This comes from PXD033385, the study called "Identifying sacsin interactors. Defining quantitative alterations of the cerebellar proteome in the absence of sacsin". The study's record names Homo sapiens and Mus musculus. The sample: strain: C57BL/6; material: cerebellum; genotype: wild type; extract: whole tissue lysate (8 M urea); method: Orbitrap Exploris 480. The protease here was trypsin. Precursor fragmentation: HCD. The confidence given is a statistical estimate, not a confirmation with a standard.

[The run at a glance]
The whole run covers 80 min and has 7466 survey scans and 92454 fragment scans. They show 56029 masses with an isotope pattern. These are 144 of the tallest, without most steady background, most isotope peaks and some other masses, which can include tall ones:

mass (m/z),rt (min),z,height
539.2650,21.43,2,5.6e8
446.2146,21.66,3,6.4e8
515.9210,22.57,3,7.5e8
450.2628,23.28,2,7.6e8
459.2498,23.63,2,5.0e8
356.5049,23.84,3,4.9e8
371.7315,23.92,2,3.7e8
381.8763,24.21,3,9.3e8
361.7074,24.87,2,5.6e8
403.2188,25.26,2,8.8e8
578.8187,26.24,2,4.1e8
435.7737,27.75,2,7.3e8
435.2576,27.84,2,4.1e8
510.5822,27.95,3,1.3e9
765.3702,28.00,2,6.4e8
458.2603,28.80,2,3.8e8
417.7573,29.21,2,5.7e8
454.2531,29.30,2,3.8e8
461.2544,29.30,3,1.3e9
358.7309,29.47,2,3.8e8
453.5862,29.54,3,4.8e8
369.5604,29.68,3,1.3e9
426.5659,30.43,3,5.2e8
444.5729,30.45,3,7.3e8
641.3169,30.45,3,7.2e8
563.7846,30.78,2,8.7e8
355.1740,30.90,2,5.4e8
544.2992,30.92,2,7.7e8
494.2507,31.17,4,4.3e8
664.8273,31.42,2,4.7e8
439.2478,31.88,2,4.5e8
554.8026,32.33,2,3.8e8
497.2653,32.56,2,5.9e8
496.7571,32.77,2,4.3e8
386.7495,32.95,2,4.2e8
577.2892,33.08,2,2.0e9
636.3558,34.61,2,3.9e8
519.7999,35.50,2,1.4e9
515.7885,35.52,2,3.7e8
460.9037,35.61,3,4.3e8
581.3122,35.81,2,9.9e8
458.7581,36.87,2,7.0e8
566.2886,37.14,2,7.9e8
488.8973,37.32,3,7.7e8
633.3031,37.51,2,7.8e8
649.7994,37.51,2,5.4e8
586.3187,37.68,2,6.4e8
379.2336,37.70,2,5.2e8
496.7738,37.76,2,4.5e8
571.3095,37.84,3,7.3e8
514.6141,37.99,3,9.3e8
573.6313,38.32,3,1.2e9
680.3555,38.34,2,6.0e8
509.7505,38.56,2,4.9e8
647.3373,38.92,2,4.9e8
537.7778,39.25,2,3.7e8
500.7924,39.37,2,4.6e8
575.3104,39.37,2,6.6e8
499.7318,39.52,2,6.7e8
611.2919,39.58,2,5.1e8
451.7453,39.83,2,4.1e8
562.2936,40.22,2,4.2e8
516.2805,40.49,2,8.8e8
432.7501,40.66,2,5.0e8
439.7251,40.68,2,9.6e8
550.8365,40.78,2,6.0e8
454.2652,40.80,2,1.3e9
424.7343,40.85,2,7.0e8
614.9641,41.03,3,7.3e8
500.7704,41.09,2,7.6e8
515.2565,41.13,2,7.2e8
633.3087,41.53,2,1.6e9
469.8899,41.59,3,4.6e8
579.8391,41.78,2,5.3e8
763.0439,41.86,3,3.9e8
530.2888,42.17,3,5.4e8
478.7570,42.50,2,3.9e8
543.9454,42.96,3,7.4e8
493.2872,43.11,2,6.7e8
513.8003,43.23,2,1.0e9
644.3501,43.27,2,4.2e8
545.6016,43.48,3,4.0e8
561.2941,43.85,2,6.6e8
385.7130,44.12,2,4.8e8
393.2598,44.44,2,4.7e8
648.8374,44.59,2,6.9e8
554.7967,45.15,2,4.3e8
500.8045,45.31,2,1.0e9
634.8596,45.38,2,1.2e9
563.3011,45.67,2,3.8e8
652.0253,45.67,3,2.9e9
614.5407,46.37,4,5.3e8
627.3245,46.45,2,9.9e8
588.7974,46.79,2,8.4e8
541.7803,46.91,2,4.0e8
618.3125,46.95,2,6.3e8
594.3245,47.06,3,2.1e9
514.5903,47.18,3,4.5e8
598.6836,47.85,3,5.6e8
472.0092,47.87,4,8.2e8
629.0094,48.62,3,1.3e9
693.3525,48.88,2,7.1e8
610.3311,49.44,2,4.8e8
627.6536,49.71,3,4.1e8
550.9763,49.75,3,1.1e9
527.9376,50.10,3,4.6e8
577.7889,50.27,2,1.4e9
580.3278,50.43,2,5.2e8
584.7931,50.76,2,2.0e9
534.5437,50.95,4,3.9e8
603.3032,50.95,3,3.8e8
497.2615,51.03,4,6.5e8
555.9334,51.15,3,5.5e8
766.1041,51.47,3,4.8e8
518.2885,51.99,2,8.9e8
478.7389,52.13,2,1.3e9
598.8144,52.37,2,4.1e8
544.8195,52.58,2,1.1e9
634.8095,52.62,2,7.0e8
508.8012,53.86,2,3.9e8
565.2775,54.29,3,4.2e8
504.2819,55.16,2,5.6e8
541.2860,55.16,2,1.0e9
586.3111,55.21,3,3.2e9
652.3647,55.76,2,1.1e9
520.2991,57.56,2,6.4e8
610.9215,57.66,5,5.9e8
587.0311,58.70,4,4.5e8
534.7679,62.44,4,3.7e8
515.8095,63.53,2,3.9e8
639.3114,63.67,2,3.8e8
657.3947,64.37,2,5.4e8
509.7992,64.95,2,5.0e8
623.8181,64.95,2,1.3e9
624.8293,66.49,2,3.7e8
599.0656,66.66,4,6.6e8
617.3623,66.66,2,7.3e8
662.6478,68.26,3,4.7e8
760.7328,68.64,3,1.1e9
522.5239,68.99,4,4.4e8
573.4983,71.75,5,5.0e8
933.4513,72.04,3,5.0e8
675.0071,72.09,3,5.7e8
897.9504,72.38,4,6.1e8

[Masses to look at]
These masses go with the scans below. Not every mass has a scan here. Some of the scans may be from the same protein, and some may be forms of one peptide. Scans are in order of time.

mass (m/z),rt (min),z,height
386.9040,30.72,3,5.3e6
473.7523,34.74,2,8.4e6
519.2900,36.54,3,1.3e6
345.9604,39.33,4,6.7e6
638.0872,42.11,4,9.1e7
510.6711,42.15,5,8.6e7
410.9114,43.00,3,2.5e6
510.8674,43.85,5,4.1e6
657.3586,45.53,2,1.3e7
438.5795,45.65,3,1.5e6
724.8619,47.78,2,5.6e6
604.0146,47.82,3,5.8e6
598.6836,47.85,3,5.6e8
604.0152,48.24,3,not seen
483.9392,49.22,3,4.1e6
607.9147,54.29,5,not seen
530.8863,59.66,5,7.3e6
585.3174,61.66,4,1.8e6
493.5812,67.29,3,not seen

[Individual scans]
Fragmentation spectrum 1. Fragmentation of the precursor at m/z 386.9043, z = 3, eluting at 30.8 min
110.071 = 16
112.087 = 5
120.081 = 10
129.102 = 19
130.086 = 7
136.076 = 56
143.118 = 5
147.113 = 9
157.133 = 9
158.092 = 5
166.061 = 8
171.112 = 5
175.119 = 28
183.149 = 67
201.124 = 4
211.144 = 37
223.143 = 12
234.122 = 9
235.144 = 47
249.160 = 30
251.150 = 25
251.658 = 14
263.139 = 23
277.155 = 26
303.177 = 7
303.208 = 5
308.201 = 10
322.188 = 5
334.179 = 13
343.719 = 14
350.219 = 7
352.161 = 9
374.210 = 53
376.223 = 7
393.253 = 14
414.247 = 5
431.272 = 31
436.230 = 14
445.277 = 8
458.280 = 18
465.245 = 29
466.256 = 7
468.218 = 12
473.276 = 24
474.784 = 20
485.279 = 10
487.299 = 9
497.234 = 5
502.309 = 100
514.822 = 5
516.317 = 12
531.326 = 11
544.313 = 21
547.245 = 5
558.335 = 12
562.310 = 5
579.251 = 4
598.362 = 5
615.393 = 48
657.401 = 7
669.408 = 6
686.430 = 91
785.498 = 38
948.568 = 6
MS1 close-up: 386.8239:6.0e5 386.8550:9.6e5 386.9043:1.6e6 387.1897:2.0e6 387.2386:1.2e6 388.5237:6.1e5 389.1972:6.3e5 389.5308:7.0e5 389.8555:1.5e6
Peak assignments: 147.113 y1 | 431.272 y3 | 502.309 y4 | 251.658 y4++ | 615.393 y5 | 308.201 y5++ | 686.430 y6 | 343.719 y6++ | 785.498 y7 | 393.253 y7++ | 948.568 y8 | 474.784 y8++ | 531.326 y9++ | 211.144 b2 | 374.210 b3 | 473.276 b4 | 544.313 b5 | 657.401 b6 | 129.102 y1-H2O | 130.086 y1-NH3 | 414.247 y3-NH3 | 485.279 y4-NH3 | 598.362 y5-NH3 | 669.408 y6-NH3 | 183.149 a2 | 516.317 a5 | 143.118 int VA-CO | 171.112 int VA | 235.144 int YV-CO | 249.160 int LY-CO | 263.139 int YV | 277.155 int LY | 376.223 int LYV | 112.087 Imm-R-NH3 | 136.076 Imm-Y
Matches:
* PLYVALAQRK (99%)
Source protein: Polyadenylate-binding protein 1 (Pabpc1, P29341) (or a close relative)

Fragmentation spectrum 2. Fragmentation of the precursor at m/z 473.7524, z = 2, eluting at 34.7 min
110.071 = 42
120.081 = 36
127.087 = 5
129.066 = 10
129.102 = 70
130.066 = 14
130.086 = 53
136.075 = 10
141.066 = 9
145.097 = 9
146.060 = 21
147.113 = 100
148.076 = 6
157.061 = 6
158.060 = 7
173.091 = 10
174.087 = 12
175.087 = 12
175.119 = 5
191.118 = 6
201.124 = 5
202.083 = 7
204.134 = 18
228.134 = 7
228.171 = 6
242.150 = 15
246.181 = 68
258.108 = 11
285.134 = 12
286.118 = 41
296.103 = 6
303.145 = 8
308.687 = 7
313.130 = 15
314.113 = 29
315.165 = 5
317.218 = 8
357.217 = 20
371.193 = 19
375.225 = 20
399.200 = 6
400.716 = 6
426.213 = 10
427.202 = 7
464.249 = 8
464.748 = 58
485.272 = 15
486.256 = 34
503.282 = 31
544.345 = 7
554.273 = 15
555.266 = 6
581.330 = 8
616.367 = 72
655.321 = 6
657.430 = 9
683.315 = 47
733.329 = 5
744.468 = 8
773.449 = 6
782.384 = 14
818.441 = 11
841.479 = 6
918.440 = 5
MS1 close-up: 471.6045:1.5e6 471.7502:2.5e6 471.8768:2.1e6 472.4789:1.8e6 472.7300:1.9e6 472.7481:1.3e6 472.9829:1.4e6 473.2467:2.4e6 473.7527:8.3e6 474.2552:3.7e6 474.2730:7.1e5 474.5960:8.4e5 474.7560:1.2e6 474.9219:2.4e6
Peak assignments: 147.113 y1 | 246.181 y2 | 375.225 y3 | 503.282 y4 | 616.367 y5 | 308.687 y5++ | 818.441 y6 | 129.102 y1-H2O | 130.086 y1-NH3 | 228.171 y2-H2O | 357.217 y3-H2O | 485.272 y4-H2O | 486.256 y4-NH3 | 400.716 y6-H2O++ | 313.130 b2-H2O | 314.113 b2-NH3 | 426.213 b3-H2O | 427.202 b3-NH3 | 554.273 b4-H2O | 683.315 b5-H2O | 782.384 b6-H2O | 303.145 a2 | 464.748 precursor-H2O++ | 242.150 int LQ | 258.108 int QE | 371.193 int LQE
Matches:
* QW[+15.9949]LQEVK (90%)
Source protein: Aspartate aminotransferase, mitochondrial (Got2, P05202)

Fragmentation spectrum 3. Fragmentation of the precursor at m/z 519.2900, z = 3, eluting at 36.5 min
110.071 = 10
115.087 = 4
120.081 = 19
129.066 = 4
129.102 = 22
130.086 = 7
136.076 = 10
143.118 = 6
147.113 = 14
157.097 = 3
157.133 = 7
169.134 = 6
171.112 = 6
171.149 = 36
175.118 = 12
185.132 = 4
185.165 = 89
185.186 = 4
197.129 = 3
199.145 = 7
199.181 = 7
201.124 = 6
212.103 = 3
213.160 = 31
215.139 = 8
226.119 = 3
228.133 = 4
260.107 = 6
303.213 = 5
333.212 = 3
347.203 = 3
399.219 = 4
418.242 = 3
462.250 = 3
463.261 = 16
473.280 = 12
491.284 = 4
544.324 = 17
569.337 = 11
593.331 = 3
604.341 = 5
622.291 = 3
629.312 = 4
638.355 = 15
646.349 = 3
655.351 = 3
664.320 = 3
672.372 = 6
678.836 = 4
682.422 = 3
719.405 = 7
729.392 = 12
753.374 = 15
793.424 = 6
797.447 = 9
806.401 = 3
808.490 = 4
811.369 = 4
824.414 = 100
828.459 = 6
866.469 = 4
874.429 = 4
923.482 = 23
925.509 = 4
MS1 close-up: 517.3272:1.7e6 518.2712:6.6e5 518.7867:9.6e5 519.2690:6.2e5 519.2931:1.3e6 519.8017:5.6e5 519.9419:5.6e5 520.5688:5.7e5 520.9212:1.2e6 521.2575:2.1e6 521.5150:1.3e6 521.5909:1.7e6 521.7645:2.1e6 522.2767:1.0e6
Peak assignments: 175.118 y1 | 473.280 y4 | 544.324 y5 | 672.372 y6 | 874.429 y8 | 569.337 b5 | 682.422 b6 | 797.447 b7 | 399.219 b7++ | 655.351 y6-NH3 | 866.469 b8-H2O
Matches:
* ERLAVLDSQAGQIR (90%)
Source protein: Pleckstrin homology-like domain family B member 1 (Phldb1, Q6PDH0)
Probable second peptide in the scan: IVADFSASVK (2+, m/z 518.79): 147.113 y1 | 213.160 b2 | 333.212 y3 | 753.374 y7 | 824.414 y8 | 923.482 y9

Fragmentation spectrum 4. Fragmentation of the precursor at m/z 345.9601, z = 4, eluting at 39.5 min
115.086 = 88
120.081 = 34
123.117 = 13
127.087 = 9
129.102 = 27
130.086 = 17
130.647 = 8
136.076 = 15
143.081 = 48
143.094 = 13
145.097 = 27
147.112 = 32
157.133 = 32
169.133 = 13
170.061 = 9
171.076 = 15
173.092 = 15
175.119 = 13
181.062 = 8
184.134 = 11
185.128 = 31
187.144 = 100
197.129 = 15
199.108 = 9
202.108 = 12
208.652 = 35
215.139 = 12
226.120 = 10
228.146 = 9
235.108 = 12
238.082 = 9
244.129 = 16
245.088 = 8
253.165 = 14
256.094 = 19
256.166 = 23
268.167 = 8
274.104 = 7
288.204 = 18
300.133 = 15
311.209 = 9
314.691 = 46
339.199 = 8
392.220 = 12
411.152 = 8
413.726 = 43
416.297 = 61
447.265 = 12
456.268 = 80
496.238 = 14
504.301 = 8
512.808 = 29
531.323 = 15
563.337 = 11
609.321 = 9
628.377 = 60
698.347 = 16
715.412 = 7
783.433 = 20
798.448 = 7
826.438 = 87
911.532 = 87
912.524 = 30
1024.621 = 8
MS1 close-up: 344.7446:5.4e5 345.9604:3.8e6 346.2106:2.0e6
Peak assignments: 147.112 y1 | 416.297 y3 | 208.652 y3++ | 531.323 y4 | 628.377 y5 | 314.691 y5++ | 715.412 y6 | 798.448 y7 | 911.532 y8 | 456.268 y8++ | 1024.621 y9 | 512.808 y9++ | 563.337 y10++ | 185.128 b2 | 256.166 b3 | 129.102 y1-H2O | 130.086 y1-NH3 | 447.265 y8-H2O++ | 504.301 y9-NH3++ | 339.199 b4-H2O | 157.133 a2 | 115.086 int AA-CO | 143.081 int AA | 145.097 int AT-CO | 169.133 int LT[-18.0106]-CO | 171.076 int T[-18.0106]S | 173.092 int AT | 187.144 int TI-CO | 197.129 int LT[-18.0106] | 215.139 int TI | 226.120 int AAT-H2O | 244.129 int AAT
Matches:
* IAATILT[-18.0106]SPDLRK (85%)
Source protein: Aspartate aminotransferase, mitochondrial (Got2, P05202)

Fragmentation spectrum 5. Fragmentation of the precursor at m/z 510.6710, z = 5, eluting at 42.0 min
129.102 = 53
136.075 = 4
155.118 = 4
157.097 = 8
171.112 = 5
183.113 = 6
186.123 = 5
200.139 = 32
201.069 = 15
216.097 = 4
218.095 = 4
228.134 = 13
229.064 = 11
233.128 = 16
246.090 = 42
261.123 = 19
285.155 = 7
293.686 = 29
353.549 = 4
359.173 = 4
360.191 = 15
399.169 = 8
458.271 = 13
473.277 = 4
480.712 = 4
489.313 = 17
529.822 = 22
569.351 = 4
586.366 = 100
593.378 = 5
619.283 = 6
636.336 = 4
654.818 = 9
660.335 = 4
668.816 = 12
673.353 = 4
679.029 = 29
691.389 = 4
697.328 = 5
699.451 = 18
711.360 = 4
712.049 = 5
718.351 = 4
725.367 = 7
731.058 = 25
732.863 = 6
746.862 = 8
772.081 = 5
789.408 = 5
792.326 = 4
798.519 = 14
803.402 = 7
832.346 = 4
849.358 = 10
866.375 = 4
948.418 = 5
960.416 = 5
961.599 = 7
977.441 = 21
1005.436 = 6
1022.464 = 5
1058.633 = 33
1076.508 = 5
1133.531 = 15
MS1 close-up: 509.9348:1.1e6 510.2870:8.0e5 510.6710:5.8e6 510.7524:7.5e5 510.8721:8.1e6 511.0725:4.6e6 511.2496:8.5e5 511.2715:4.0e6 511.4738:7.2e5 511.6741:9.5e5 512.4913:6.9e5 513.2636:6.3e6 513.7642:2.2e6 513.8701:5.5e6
Peak assignments: 489.313 y4 | 586.366 y5 | 293.686 y5++ | 699.451 y6 | 798.519 y7 | 1058.633 y9 | 529.822 y9++ | 353.549 y9+++ | 636.336 y16+++ | 679.029 y18+++ | 712.049 y19+++ | 731.058 y20+++ | 246.090 b2 | 359.173 b3 | 129.102 y1-H2O | 229.064 b2-NH3 | 399.169 b4-NH3 | 218.095 a2 | 157.097 int GV | 171.112 int LG | 186.123 int GK | 200.139 int NL-CO | 228.134 int NL | 233.128 int PY-CO | 261.123 int PY | 285.155 int NLG | 360.191 int PYV | 473.277 int PYVL | 136.075 Imm-Y
Matches:
* MNLGVGAYRDDNGKPYVLPSVRK (99%)
Source protein: Aspartate aminotransferase, mitochondrial (Got2, P05202)

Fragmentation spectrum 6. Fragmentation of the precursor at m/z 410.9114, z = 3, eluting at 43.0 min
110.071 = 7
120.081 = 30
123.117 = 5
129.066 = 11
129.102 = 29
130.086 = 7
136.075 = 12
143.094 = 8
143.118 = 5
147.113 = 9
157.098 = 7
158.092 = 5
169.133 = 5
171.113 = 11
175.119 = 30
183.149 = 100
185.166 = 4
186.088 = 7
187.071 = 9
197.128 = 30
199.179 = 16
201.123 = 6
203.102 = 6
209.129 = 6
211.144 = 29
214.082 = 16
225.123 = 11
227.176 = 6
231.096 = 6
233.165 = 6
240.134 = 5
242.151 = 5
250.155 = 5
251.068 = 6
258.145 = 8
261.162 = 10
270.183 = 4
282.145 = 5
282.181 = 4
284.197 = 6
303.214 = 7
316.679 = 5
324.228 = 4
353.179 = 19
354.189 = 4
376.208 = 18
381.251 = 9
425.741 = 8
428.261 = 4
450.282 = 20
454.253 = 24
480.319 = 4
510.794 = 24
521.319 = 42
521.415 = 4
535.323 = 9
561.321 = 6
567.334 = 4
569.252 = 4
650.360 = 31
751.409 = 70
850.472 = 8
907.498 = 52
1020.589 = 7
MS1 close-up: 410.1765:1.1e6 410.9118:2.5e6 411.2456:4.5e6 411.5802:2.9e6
Peak assignments: 175.119 y1 | 303.214 y2 | 450.282 y3 | 521.319 y4 | 261.162 y4++ | 650.360 y5 | 751.409 y6 | 376.208 y6++ | 850.472 y7 | 425.741 y7++ | 907.498 y8 | 454.253 y8++ | 1020.589 y9 | 510.794 y9++ | 567.334 y10++ | 211.144 b2 | 324.228 b3 | 381.251 b4 | 480.319 b5 | 158.092 y1-NH3 | 316.679 y5-H2O++ | 183.149 a2 | 129.102 int GV-CO | 143.118 int LG-CO | 157.098 int GV | 171.113 int LG | 199.179 int IL-CO | 201.123 int VT | 203.102 int TE-CO | 227.176 int IL | 231.096 int TE | 240.134 int GVT-H2O | 258.145 int GVT | 270.183 int LGV | 284.197 int ILG | 120.081 Imm-F
Matches:
* PILGVTEAFKR (99%)
Source protein: Aspartate aminotransferase, mitochondrial (Got2, P05202)

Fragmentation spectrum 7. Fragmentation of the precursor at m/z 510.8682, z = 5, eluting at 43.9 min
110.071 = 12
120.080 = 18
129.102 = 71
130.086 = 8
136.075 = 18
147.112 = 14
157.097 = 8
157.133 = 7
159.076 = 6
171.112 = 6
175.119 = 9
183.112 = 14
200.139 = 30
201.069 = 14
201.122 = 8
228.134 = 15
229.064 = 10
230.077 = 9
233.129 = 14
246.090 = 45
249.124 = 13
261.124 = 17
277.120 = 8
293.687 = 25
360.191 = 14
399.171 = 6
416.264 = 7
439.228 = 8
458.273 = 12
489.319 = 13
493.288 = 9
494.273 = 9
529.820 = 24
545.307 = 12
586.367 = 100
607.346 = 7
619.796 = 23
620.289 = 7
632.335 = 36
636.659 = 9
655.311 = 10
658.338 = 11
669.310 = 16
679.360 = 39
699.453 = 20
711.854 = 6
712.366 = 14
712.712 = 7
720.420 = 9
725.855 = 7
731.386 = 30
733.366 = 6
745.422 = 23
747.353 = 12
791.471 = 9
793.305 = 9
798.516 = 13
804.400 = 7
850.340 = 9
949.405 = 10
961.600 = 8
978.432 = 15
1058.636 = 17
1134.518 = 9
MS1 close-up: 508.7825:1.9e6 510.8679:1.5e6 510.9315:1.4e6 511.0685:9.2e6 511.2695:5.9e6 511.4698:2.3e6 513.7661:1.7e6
Compared with scan 5, this peptide measures about 0.99 Da heavier. Recurring here: that scan's b2, y4, y5, y5++, y6, y7, y9 and y9++. Moved by the same mass, divided by the ion's charge: that scan's y16+++ to 636.659, y18+++ to 679.360, y19+++ to 712.366, y20+++ to 731.386.
Peak assignments: 147.112 y1 | 489.319 y4 | 586.367 y5 | 293.687 y5++ | 699.453 y6 | 798.516 y7 | 961.600 y8 | 1058.636 y9 | 529.820 y9++ | 636.659 y16+++ | 679.360 y18+++ | 712.366 y19+++ | 731.386 y20+++ | 246.090 b2 | 129.102 y1-H2O | 130.086 y1-NH3 | 229.064 b2-NH3 | 399.171 b4-NH3 | 157.097 int GV | 171.112 int LG | 200.139 int NL-CO | 228.134 int NL | 233.129 int PY-CO | 261.124 int PY | 360.191 int PYV | 136.075 Imm-Y
Matches:
* MNLGVGAYRDDN[+0.9840]GKPYVLPSVRK (80%)
Source protein: Aspartate aminotransferase, mitochondrial (Got2, P05202), if the peptide is right

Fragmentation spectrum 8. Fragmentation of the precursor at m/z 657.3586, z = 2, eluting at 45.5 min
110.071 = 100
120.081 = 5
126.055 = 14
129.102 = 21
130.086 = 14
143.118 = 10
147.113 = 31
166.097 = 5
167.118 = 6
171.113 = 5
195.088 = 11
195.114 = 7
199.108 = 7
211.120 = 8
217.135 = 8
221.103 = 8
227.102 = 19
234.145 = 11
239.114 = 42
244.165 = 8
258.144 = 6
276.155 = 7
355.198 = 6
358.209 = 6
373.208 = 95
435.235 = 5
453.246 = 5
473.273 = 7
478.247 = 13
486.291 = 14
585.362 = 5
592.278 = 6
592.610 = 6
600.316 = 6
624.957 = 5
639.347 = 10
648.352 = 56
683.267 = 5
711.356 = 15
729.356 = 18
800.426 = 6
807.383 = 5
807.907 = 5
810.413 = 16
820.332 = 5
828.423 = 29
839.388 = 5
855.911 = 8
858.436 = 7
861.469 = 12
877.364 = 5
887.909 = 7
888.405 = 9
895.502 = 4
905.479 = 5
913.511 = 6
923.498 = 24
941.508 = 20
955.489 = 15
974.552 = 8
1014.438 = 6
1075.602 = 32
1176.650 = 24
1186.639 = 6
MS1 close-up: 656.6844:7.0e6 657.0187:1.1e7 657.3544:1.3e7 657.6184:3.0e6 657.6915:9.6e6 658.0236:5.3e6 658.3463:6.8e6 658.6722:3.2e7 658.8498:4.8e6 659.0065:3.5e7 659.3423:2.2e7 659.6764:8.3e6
Peak assignments: 147.113 y1 | 276.155 y2 | 373.208 y3 | 486.291 y4 | 585.362 y5 | 861.469 y7 | 974.552 y8 | 1075.602 y9 | 1176.650 y10 | 239.114 b2 | 453.246 b4 | 600.316 b5 | 729.356 b6 | 828.423 b7 | 941.508 b8 | 129.102 y1-H2O | 130.086 y1-NH3 | 258.144 y2-H2O | 355.198 y3-H2O | 221.103 b2-H2O | 435.235 b4-H2O | 810.413 b7-H2O | 923.498 b8-H2O | 211.120 a2 | 800.426 a7 | 913.511 a8 | 648.352 precursor-H2O++ | 199.108 int PE-CO | 227.102 int PE | 110.071 Imm-H | 120.081 Imm-F
Matches:
* HTTIFEVLPEK (99%)
Source protein: Serotransferrin (Tf, Q921I1)

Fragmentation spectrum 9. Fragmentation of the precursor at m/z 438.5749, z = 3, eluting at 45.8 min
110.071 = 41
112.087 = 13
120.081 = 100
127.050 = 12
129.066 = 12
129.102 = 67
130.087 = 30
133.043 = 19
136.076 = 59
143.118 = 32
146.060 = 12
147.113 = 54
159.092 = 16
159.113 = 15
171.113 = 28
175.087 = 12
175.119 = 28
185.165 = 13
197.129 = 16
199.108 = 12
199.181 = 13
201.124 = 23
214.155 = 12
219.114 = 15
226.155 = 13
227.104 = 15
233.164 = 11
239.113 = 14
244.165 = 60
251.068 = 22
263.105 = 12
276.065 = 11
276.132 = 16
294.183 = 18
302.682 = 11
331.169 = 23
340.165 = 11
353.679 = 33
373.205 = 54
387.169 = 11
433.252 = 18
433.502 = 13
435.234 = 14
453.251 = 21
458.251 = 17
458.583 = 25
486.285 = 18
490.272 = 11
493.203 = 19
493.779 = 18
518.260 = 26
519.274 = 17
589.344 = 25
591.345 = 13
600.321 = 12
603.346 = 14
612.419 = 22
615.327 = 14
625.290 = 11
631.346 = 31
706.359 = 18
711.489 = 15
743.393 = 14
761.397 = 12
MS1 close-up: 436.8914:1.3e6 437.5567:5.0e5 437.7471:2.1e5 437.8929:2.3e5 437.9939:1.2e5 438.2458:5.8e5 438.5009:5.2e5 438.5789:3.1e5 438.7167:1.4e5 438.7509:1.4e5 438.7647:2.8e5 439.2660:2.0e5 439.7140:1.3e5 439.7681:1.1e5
The same neutral mass as scan 8, at another charge and at about the same time. Shared peaks include scan 8's b2, b4, b5, y1, y3 and y4.
Peak assignments: 147.113 y1 | 373.205 y3 | 486.285 y4 | 239.113 b2 | 340.165 b3 | 453.251 b4 | 600.321 b5 | 129.102 y1-H2O | 130.087 y1-NH3 | 435.234 b4-H2O | 110.071 Imm-H | 120.081 Imm-F
Matches:
* HTTIFEVLPEK (98%)
Source protein: Serotransferrin (Tf, Q921I1)

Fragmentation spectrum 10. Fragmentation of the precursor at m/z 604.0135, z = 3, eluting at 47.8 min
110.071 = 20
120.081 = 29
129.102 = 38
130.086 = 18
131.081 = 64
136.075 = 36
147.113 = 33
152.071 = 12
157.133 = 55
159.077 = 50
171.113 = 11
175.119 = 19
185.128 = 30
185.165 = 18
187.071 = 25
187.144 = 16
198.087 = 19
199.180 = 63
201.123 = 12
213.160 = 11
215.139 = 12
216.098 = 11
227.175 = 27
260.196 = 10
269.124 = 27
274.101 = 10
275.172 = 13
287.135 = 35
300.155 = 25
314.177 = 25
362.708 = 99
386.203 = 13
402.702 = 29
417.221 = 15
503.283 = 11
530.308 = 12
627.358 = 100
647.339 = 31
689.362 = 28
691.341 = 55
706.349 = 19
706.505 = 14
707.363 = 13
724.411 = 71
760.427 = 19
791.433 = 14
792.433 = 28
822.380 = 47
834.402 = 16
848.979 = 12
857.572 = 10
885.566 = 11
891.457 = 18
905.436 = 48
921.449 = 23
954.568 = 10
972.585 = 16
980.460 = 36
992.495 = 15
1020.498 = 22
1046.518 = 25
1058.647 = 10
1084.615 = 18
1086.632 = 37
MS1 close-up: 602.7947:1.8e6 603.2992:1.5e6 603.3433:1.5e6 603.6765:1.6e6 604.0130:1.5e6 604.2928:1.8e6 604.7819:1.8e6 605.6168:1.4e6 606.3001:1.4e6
Peak assignments: 175.119 y1 | 417.221 y4 | 530.308 y5 | 627.358 y6 | 724.411 y7 | 362.708 y7++ | 792.433 y14++ | 848.979 y15++ | 227.175 b2 | 972.585 b8 | 1086.632 b9 | 199.180 a2 | 136.075 Imm-Y
Matches:
* ILIRP[+15.9949]LYSNPPLNGAR (55%)
Source protein: Aspartate aminotransferase, mitochondrial (Got2, P05202), if the peptide is right

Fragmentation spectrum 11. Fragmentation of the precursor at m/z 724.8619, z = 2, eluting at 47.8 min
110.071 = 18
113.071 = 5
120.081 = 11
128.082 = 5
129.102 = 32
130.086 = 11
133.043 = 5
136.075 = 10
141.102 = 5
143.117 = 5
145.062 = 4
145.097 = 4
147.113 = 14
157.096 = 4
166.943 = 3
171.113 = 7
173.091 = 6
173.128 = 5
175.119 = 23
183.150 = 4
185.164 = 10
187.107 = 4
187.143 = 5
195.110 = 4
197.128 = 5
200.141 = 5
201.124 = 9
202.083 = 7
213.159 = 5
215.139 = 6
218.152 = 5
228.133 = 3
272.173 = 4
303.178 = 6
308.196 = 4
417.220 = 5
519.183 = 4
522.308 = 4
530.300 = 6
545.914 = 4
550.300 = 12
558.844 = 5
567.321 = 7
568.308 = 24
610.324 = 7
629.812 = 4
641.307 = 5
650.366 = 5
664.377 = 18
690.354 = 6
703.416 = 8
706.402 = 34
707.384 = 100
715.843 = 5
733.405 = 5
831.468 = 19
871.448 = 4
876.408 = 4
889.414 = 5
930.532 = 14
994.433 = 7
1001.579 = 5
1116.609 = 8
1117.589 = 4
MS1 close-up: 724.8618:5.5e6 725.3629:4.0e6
Peak assignments: 175.119 y1 | 703.416 y7 | 831.468 y8 | 930.532 y9 | 1001.579 y10 | 1116.609 y11 | 145.062 b2 | 202.083 b3 | 519.183 b6 | 550.300 y11-NH3++ | 715.843 precursor-H2O++
Matches:
* SGGMDAVQTVTGGLR (99%)
Source protein: EH domain-containing protein 4 (Ehd4, Q9EQP2)

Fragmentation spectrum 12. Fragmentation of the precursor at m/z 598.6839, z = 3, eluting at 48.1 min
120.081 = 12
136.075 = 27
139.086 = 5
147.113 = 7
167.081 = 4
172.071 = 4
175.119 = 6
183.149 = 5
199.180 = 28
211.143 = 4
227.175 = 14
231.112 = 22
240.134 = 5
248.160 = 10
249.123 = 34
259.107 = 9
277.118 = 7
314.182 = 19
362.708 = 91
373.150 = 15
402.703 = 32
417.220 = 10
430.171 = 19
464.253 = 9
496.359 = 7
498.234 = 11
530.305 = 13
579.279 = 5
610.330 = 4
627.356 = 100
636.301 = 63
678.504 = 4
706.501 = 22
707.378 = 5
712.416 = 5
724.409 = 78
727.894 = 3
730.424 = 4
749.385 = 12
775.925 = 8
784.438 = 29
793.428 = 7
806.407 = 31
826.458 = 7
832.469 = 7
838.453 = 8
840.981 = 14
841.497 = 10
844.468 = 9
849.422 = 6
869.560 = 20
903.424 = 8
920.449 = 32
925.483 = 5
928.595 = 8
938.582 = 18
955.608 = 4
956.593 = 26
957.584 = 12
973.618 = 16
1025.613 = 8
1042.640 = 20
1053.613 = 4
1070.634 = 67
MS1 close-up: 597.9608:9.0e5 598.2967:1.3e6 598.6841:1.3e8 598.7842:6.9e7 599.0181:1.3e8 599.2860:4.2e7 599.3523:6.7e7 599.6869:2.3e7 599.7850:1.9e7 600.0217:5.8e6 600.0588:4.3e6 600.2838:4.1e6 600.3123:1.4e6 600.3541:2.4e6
Peak assignments: 175.119 y1 | 417.220 y4 | 530.305 y5 | 627.356 y6 | 314.182 y6++ | 724.409 y7 | 362.708 y7++ | 838.453 y8 | 925.483 y9 | 727.894 y13++ | 784.438 y14++ | 840.981 y15++ | 227.175 b2 | 496.359 b4 | 706.501 b6 | 869.560 b7 | 956.593 b8 | 1070.634 b9 | 610.330 y6-NH3 | 707.378 y7-NH3 | 775.925 y14-NH3++ | 832.469 y15-NH3++ | 938.582 b8-H2O | 1053.613 b9-NH3 | 199.180 a2 | 678.504 a6 | 928.595 a8 | 1042.640 a9 | 172.071 int NG | 183.149 int PL-CO | 211.143 int PL | 136.075 Imm-Y
Matches:
* ILIRPLYSNPPLNGAR (99%)
Source protein: Aspartate aminotransferase, mitochondrial (Got2, P05202)

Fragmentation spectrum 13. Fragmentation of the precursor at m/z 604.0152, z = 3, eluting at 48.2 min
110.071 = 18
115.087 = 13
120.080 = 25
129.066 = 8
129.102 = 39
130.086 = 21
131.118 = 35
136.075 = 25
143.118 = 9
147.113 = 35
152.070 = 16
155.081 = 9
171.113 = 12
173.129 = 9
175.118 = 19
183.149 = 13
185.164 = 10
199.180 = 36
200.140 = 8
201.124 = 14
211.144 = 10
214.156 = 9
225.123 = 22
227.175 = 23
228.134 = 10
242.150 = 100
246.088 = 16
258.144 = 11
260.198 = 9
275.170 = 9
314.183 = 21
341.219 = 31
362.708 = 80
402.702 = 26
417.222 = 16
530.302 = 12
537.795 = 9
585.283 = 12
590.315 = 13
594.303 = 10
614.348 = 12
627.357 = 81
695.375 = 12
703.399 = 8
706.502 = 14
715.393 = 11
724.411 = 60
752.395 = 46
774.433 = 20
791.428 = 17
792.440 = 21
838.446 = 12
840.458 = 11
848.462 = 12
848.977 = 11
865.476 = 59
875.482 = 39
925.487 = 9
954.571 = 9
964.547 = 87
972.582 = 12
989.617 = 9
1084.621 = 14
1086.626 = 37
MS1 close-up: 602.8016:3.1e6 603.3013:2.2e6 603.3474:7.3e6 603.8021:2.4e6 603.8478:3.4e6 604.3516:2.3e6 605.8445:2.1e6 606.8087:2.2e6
Peak assignments: 175.118 y1 | 417.222 y4 | 530.302 y5 | 627.357 y6 | 314.183 y6++ | 724.411 y7 | 362.708 y7++ | 838.446 y8 | 925.487 y9 | 792.440 y14++ | 848.977 y15++ | 227.175 b2 | 972.582 b8 | 1086.626 b9 | 840.458 y15-NH3++ | 954.571 b8-H2O | 774.433 b14-NH3++ | 199.180 a2 | 136.075 Imm-Y
Matches:
* ILIRP[+15.9949]LYSNPPLNGAR (45%)
Source protein: Aspartate aminotransferase, mitochondrial (Got2, P05202), if the peptide is right

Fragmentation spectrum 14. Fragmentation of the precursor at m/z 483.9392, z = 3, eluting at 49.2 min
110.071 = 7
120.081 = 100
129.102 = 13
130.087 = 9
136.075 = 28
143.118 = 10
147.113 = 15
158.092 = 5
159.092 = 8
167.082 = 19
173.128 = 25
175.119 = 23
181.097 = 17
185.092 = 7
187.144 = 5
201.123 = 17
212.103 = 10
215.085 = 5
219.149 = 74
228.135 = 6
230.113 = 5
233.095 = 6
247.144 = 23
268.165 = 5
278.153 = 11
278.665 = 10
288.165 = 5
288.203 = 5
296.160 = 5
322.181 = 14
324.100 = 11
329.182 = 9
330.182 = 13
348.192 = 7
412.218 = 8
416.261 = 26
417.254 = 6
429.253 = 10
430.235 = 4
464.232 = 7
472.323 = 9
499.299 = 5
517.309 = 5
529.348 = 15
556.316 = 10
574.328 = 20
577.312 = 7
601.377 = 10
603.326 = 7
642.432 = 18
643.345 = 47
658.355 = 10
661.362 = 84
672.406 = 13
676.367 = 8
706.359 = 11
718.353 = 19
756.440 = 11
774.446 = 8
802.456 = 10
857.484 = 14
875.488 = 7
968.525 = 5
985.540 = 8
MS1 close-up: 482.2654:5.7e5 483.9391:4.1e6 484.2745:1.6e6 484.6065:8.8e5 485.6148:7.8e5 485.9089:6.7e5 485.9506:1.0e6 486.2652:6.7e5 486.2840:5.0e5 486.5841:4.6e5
Peak assignments: 175.119 y1 | 288.203 y2 | 416.261 y4 | 517.309 y5 | 574.328 y6 | 661.362 y7 | 774.446 y8 | 875.488 y9 | 247.144 b2 | 348.192 b3 | 676.367 b6 | 158.092 y1-NH3 | 499.299 y5-H2O | 556.316 y6-H2O | 278.665 y6-H2O++ | 322.181 y7-H2O++ | 756.440 y8-H2O | 857.484 y9-H2O | 985.540 y10-H2O | 330.182 b3-H2O | 429.253 b4-H2O | 658.355 b6-H2O | 219.149 a2 | 173.128 int VT-CO | 201.123 int VT | 212.103 int QT-H2O | 228.135 int VQ | 230.113 int QT | 329.182 int TVQ | 120.081 Imm-F
Matches:
* FVTVQTISGTGALR (99%)
Source protein: Aspartate aminotransferase, mitochondrial (Got2, P05202)

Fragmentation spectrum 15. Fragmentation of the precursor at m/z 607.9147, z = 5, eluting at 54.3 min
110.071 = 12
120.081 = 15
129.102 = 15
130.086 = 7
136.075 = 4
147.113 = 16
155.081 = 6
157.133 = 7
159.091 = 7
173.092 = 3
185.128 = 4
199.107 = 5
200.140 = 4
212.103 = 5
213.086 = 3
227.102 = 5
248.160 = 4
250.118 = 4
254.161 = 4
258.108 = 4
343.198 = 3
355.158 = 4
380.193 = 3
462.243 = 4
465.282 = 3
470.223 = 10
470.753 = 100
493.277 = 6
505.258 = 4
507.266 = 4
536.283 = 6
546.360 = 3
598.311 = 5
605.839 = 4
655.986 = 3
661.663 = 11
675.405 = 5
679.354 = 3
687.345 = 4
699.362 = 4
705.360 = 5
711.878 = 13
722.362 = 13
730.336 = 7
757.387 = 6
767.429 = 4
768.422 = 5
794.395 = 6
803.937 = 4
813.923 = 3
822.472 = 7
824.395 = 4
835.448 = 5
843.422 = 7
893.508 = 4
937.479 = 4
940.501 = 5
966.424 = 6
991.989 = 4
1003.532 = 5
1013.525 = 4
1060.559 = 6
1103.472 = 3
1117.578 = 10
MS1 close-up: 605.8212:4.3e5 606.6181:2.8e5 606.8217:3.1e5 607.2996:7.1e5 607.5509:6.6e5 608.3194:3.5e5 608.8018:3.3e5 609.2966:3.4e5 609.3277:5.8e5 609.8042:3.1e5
Peak assignments: 147.113 y1 | 687.345 y5 | 940.501 y7 | 470.753 y7++ | 705.360 y12++ | 767.429 b7 | 813.923 b15++ | 699.362 b20+++ | 129.102 y1-H2O | 130.086 y1-NH3 | 462.243 y7-NH3++ | 355.158 int PEQ | 470.223 int PTGVD | 794.395 int PRPEQW | 110.071 Imm-H | 159.091 Imm-W
Matches:
* IPEQSVLLLHACAHNPTGVDPRPEQWK (60%)
Source protein: Aspartate aminotransferase, mitochondrial (Got2, P05202), if the peptide is right

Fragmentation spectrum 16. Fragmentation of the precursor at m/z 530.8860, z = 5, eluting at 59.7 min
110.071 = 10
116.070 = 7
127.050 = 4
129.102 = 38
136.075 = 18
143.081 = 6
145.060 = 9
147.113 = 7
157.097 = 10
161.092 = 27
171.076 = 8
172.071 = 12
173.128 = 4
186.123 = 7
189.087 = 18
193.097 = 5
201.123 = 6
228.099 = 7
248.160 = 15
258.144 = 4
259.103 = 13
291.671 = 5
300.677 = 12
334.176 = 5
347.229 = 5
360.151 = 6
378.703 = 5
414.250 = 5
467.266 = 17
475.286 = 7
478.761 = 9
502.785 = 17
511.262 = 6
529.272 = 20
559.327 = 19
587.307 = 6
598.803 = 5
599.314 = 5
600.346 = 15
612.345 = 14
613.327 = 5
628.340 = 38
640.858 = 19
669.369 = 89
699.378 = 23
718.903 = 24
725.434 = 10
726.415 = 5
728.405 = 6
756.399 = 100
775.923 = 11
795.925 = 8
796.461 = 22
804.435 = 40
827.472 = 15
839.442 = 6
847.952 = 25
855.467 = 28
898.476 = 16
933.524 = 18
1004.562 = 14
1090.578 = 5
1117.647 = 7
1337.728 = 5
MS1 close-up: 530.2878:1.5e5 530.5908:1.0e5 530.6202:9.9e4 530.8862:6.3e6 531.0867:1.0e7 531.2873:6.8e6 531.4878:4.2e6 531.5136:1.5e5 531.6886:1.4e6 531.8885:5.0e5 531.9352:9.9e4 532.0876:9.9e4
Peak assignments: 147.113 y1 | 248.160 y2 | 347.229 y3 | 475.286 y4 | 612.345 y5 | 725.434 y6 | 796.461 y7 | 933.524 y8 | 467.266 y8++ | 1004.562 y9 | 502.785 y9++ | 1117.647 y10 | 559.327 y10++ | 640.858 y11++ | 1337.728 y12 | 669.369 y12++ | 718.903 y13++ | 775.923 y14++ | 804.435 y15++ | 847.952 y16++ | 898.476 y17++ | 599.314 y17+++ | 529.272 b5 | 628.340 b6 | 699.378 b7 | 756.399 b8 | 378.703 b8++ | 855.467 b9 | 478.761 b10++ | 129.102 y1-H2O | 116.070 y2-NH3++ | 795.925 y15-NH3++ | 839.442 y16-NH3++ | 511.262 b5-H2O | 598.803 b13-H2O++ | 145.060 a2 | 600.346 a6 | 728.405 a8 | 827.472 a9 | 157.097 int GV | 161.092 int TS-CO | 171.076 int TS-H2O | 172.071 int GN | 173.128 int IS-CO | 189.087 int TS | 201.123 int IS | 258.144 int SVA | 259.103 int SGN | 334.176 int GYL | 360.151 int TSGN | 110.071 Imm-H | 136.075 Imm-Y
Matches:
* DGRISVAGVTSGNVGYLAHAIHQVTK (99%)
Source protein: Aspartate aminotransferase, mitochondrial (Got2, P05202)

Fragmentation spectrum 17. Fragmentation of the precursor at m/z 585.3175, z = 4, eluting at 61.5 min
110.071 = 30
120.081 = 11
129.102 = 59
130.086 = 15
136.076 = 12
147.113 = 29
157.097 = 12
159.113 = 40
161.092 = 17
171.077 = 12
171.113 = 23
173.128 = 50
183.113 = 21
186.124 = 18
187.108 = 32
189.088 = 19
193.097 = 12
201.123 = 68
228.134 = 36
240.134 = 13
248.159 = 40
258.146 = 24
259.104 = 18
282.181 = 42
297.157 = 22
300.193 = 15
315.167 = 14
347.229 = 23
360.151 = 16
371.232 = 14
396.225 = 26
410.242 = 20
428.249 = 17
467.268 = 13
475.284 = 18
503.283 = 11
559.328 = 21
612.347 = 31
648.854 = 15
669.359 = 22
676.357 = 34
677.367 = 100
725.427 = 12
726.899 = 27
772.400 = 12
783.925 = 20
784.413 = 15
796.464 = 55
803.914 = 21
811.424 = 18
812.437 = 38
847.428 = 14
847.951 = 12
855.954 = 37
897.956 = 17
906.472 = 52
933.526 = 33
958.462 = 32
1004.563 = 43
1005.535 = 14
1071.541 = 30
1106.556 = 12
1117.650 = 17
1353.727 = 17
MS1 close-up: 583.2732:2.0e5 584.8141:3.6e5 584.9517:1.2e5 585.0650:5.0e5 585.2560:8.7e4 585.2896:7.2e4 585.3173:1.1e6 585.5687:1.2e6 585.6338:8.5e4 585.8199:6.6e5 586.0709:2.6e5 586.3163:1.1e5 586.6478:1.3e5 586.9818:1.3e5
Peak assignments: none made
Matches: no peptide assigned

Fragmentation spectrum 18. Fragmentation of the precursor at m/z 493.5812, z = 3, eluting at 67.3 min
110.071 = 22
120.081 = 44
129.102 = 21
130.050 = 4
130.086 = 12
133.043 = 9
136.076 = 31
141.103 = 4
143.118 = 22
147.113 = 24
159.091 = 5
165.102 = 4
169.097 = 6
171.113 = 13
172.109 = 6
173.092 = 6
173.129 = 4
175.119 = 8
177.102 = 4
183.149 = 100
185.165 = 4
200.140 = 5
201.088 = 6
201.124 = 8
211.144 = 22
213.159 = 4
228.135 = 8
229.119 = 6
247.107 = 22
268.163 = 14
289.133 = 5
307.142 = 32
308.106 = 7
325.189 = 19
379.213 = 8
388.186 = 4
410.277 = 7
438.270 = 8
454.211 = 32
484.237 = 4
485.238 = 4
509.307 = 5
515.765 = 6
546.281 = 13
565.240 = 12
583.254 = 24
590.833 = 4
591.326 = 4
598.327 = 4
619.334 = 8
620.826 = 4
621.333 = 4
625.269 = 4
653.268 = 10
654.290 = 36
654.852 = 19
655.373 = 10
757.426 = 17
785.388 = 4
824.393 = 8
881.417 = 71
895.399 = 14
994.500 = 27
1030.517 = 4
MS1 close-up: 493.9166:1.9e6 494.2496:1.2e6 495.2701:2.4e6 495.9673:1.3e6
Peak assignments: 147.113 y1 | 307.142 y2 | 454.211 y3 | 583.254 y4 | 654.290 y5 | 824.393 y7 | 881.417 y8 | 994.500 y9 | 546.281 y10++ | 388.186 b3 | 485.238 b4 | 598.327 b5 | 129.102 y1-H2O | 130.086 y1-NH3 | 289.133 y2-H2O | 565.240 y4-H2O | 247.107 a2 | 143.118 int IG-CO | 171.113 int IG | 173.092 int AE-CO | 183.149 int LP-CO | 201.088 int AE | 211.144 int LP | 228.135 int IGG | 268.163 int PIG | 308.106 int FC[+57.0215] | 325.189 int PIGG | 438.270 int PIGGL | 509.307 int PIGGLA | 120.081 Imm-F | 133.043 Imm-C(cam) | 136.076 Imm-Y
Matches:
* [-18.0106]-EYLPIGGLAEFC[+57.0215]K (70%)
Source protein: Aspartate aminotransferase, mitochondrial (Got2, P05202), if the peptide is right

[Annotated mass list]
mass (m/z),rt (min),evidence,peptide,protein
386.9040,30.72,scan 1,PLYVALAQRK,Pabpc1 (or a close relative)
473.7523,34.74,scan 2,QW[+15.9949]LQEVK,Got2
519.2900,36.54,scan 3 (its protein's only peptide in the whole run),ERLAVLDSQAGQIR,Phldb1 (rests on one peptide)
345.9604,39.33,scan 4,IAATILT[-18.0106]SPDLRK,Got2
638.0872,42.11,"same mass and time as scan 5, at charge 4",MNLGVGAYRDDNGKPYVLPSVRK,Got2
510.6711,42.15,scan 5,MNLGVGAYRDDNGKPYVLPSVRK,Got2
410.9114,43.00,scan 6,PILGVTEAFKR,Got2
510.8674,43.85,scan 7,MNLGVGAYRDDN[+0.9840]GKPYVLPSVRK (uncertain),"Got2, if the peptide is right"
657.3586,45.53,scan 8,HTTIFEVLPEK,Tf
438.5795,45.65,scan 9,HTTIFEVLPEK,Tf
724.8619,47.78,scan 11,SGGMDAVQTVTGGLR,Ehd4
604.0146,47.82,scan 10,ILIRP[+15.9949]LYSNPPLNGAR (uncertain),"Got2, if the peptide is right"
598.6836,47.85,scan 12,ILIRPLYSNPPLNGAR,Got2
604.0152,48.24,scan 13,ILIRP[+15.9949]LYSNPPLNGAR (only a guess),"Got2, if the peptide is right"
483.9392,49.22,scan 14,FVTVQTISGTGALR,Got2
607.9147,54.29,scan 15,IPEQSVLLLHACAHNPTGVDPRPEQWK (uncertain),"Got2, if the peptide is right"
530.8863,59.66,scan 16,DGRISVAGVTSGNVGYLAHAIHQVTK,Got2
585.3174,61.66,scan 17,not assigned,-
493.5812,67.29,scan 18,[-18.0106]-EYLPIGGLAEFC[+57.0215]K (uncertain),"Got2, if the peptide is right"

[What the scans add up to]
- Scans 2, 4, 5, 6, 12, 14 and 16: 7 peptides of Aspartate aminotransferase, mitochondrial (Got2, P05202). These scans cover residues 43-53, 60-82, 126-139, 310-345 and 405-430 of its 430 residues. Scans 7, 10, 13, 15 and 18 may belong here too.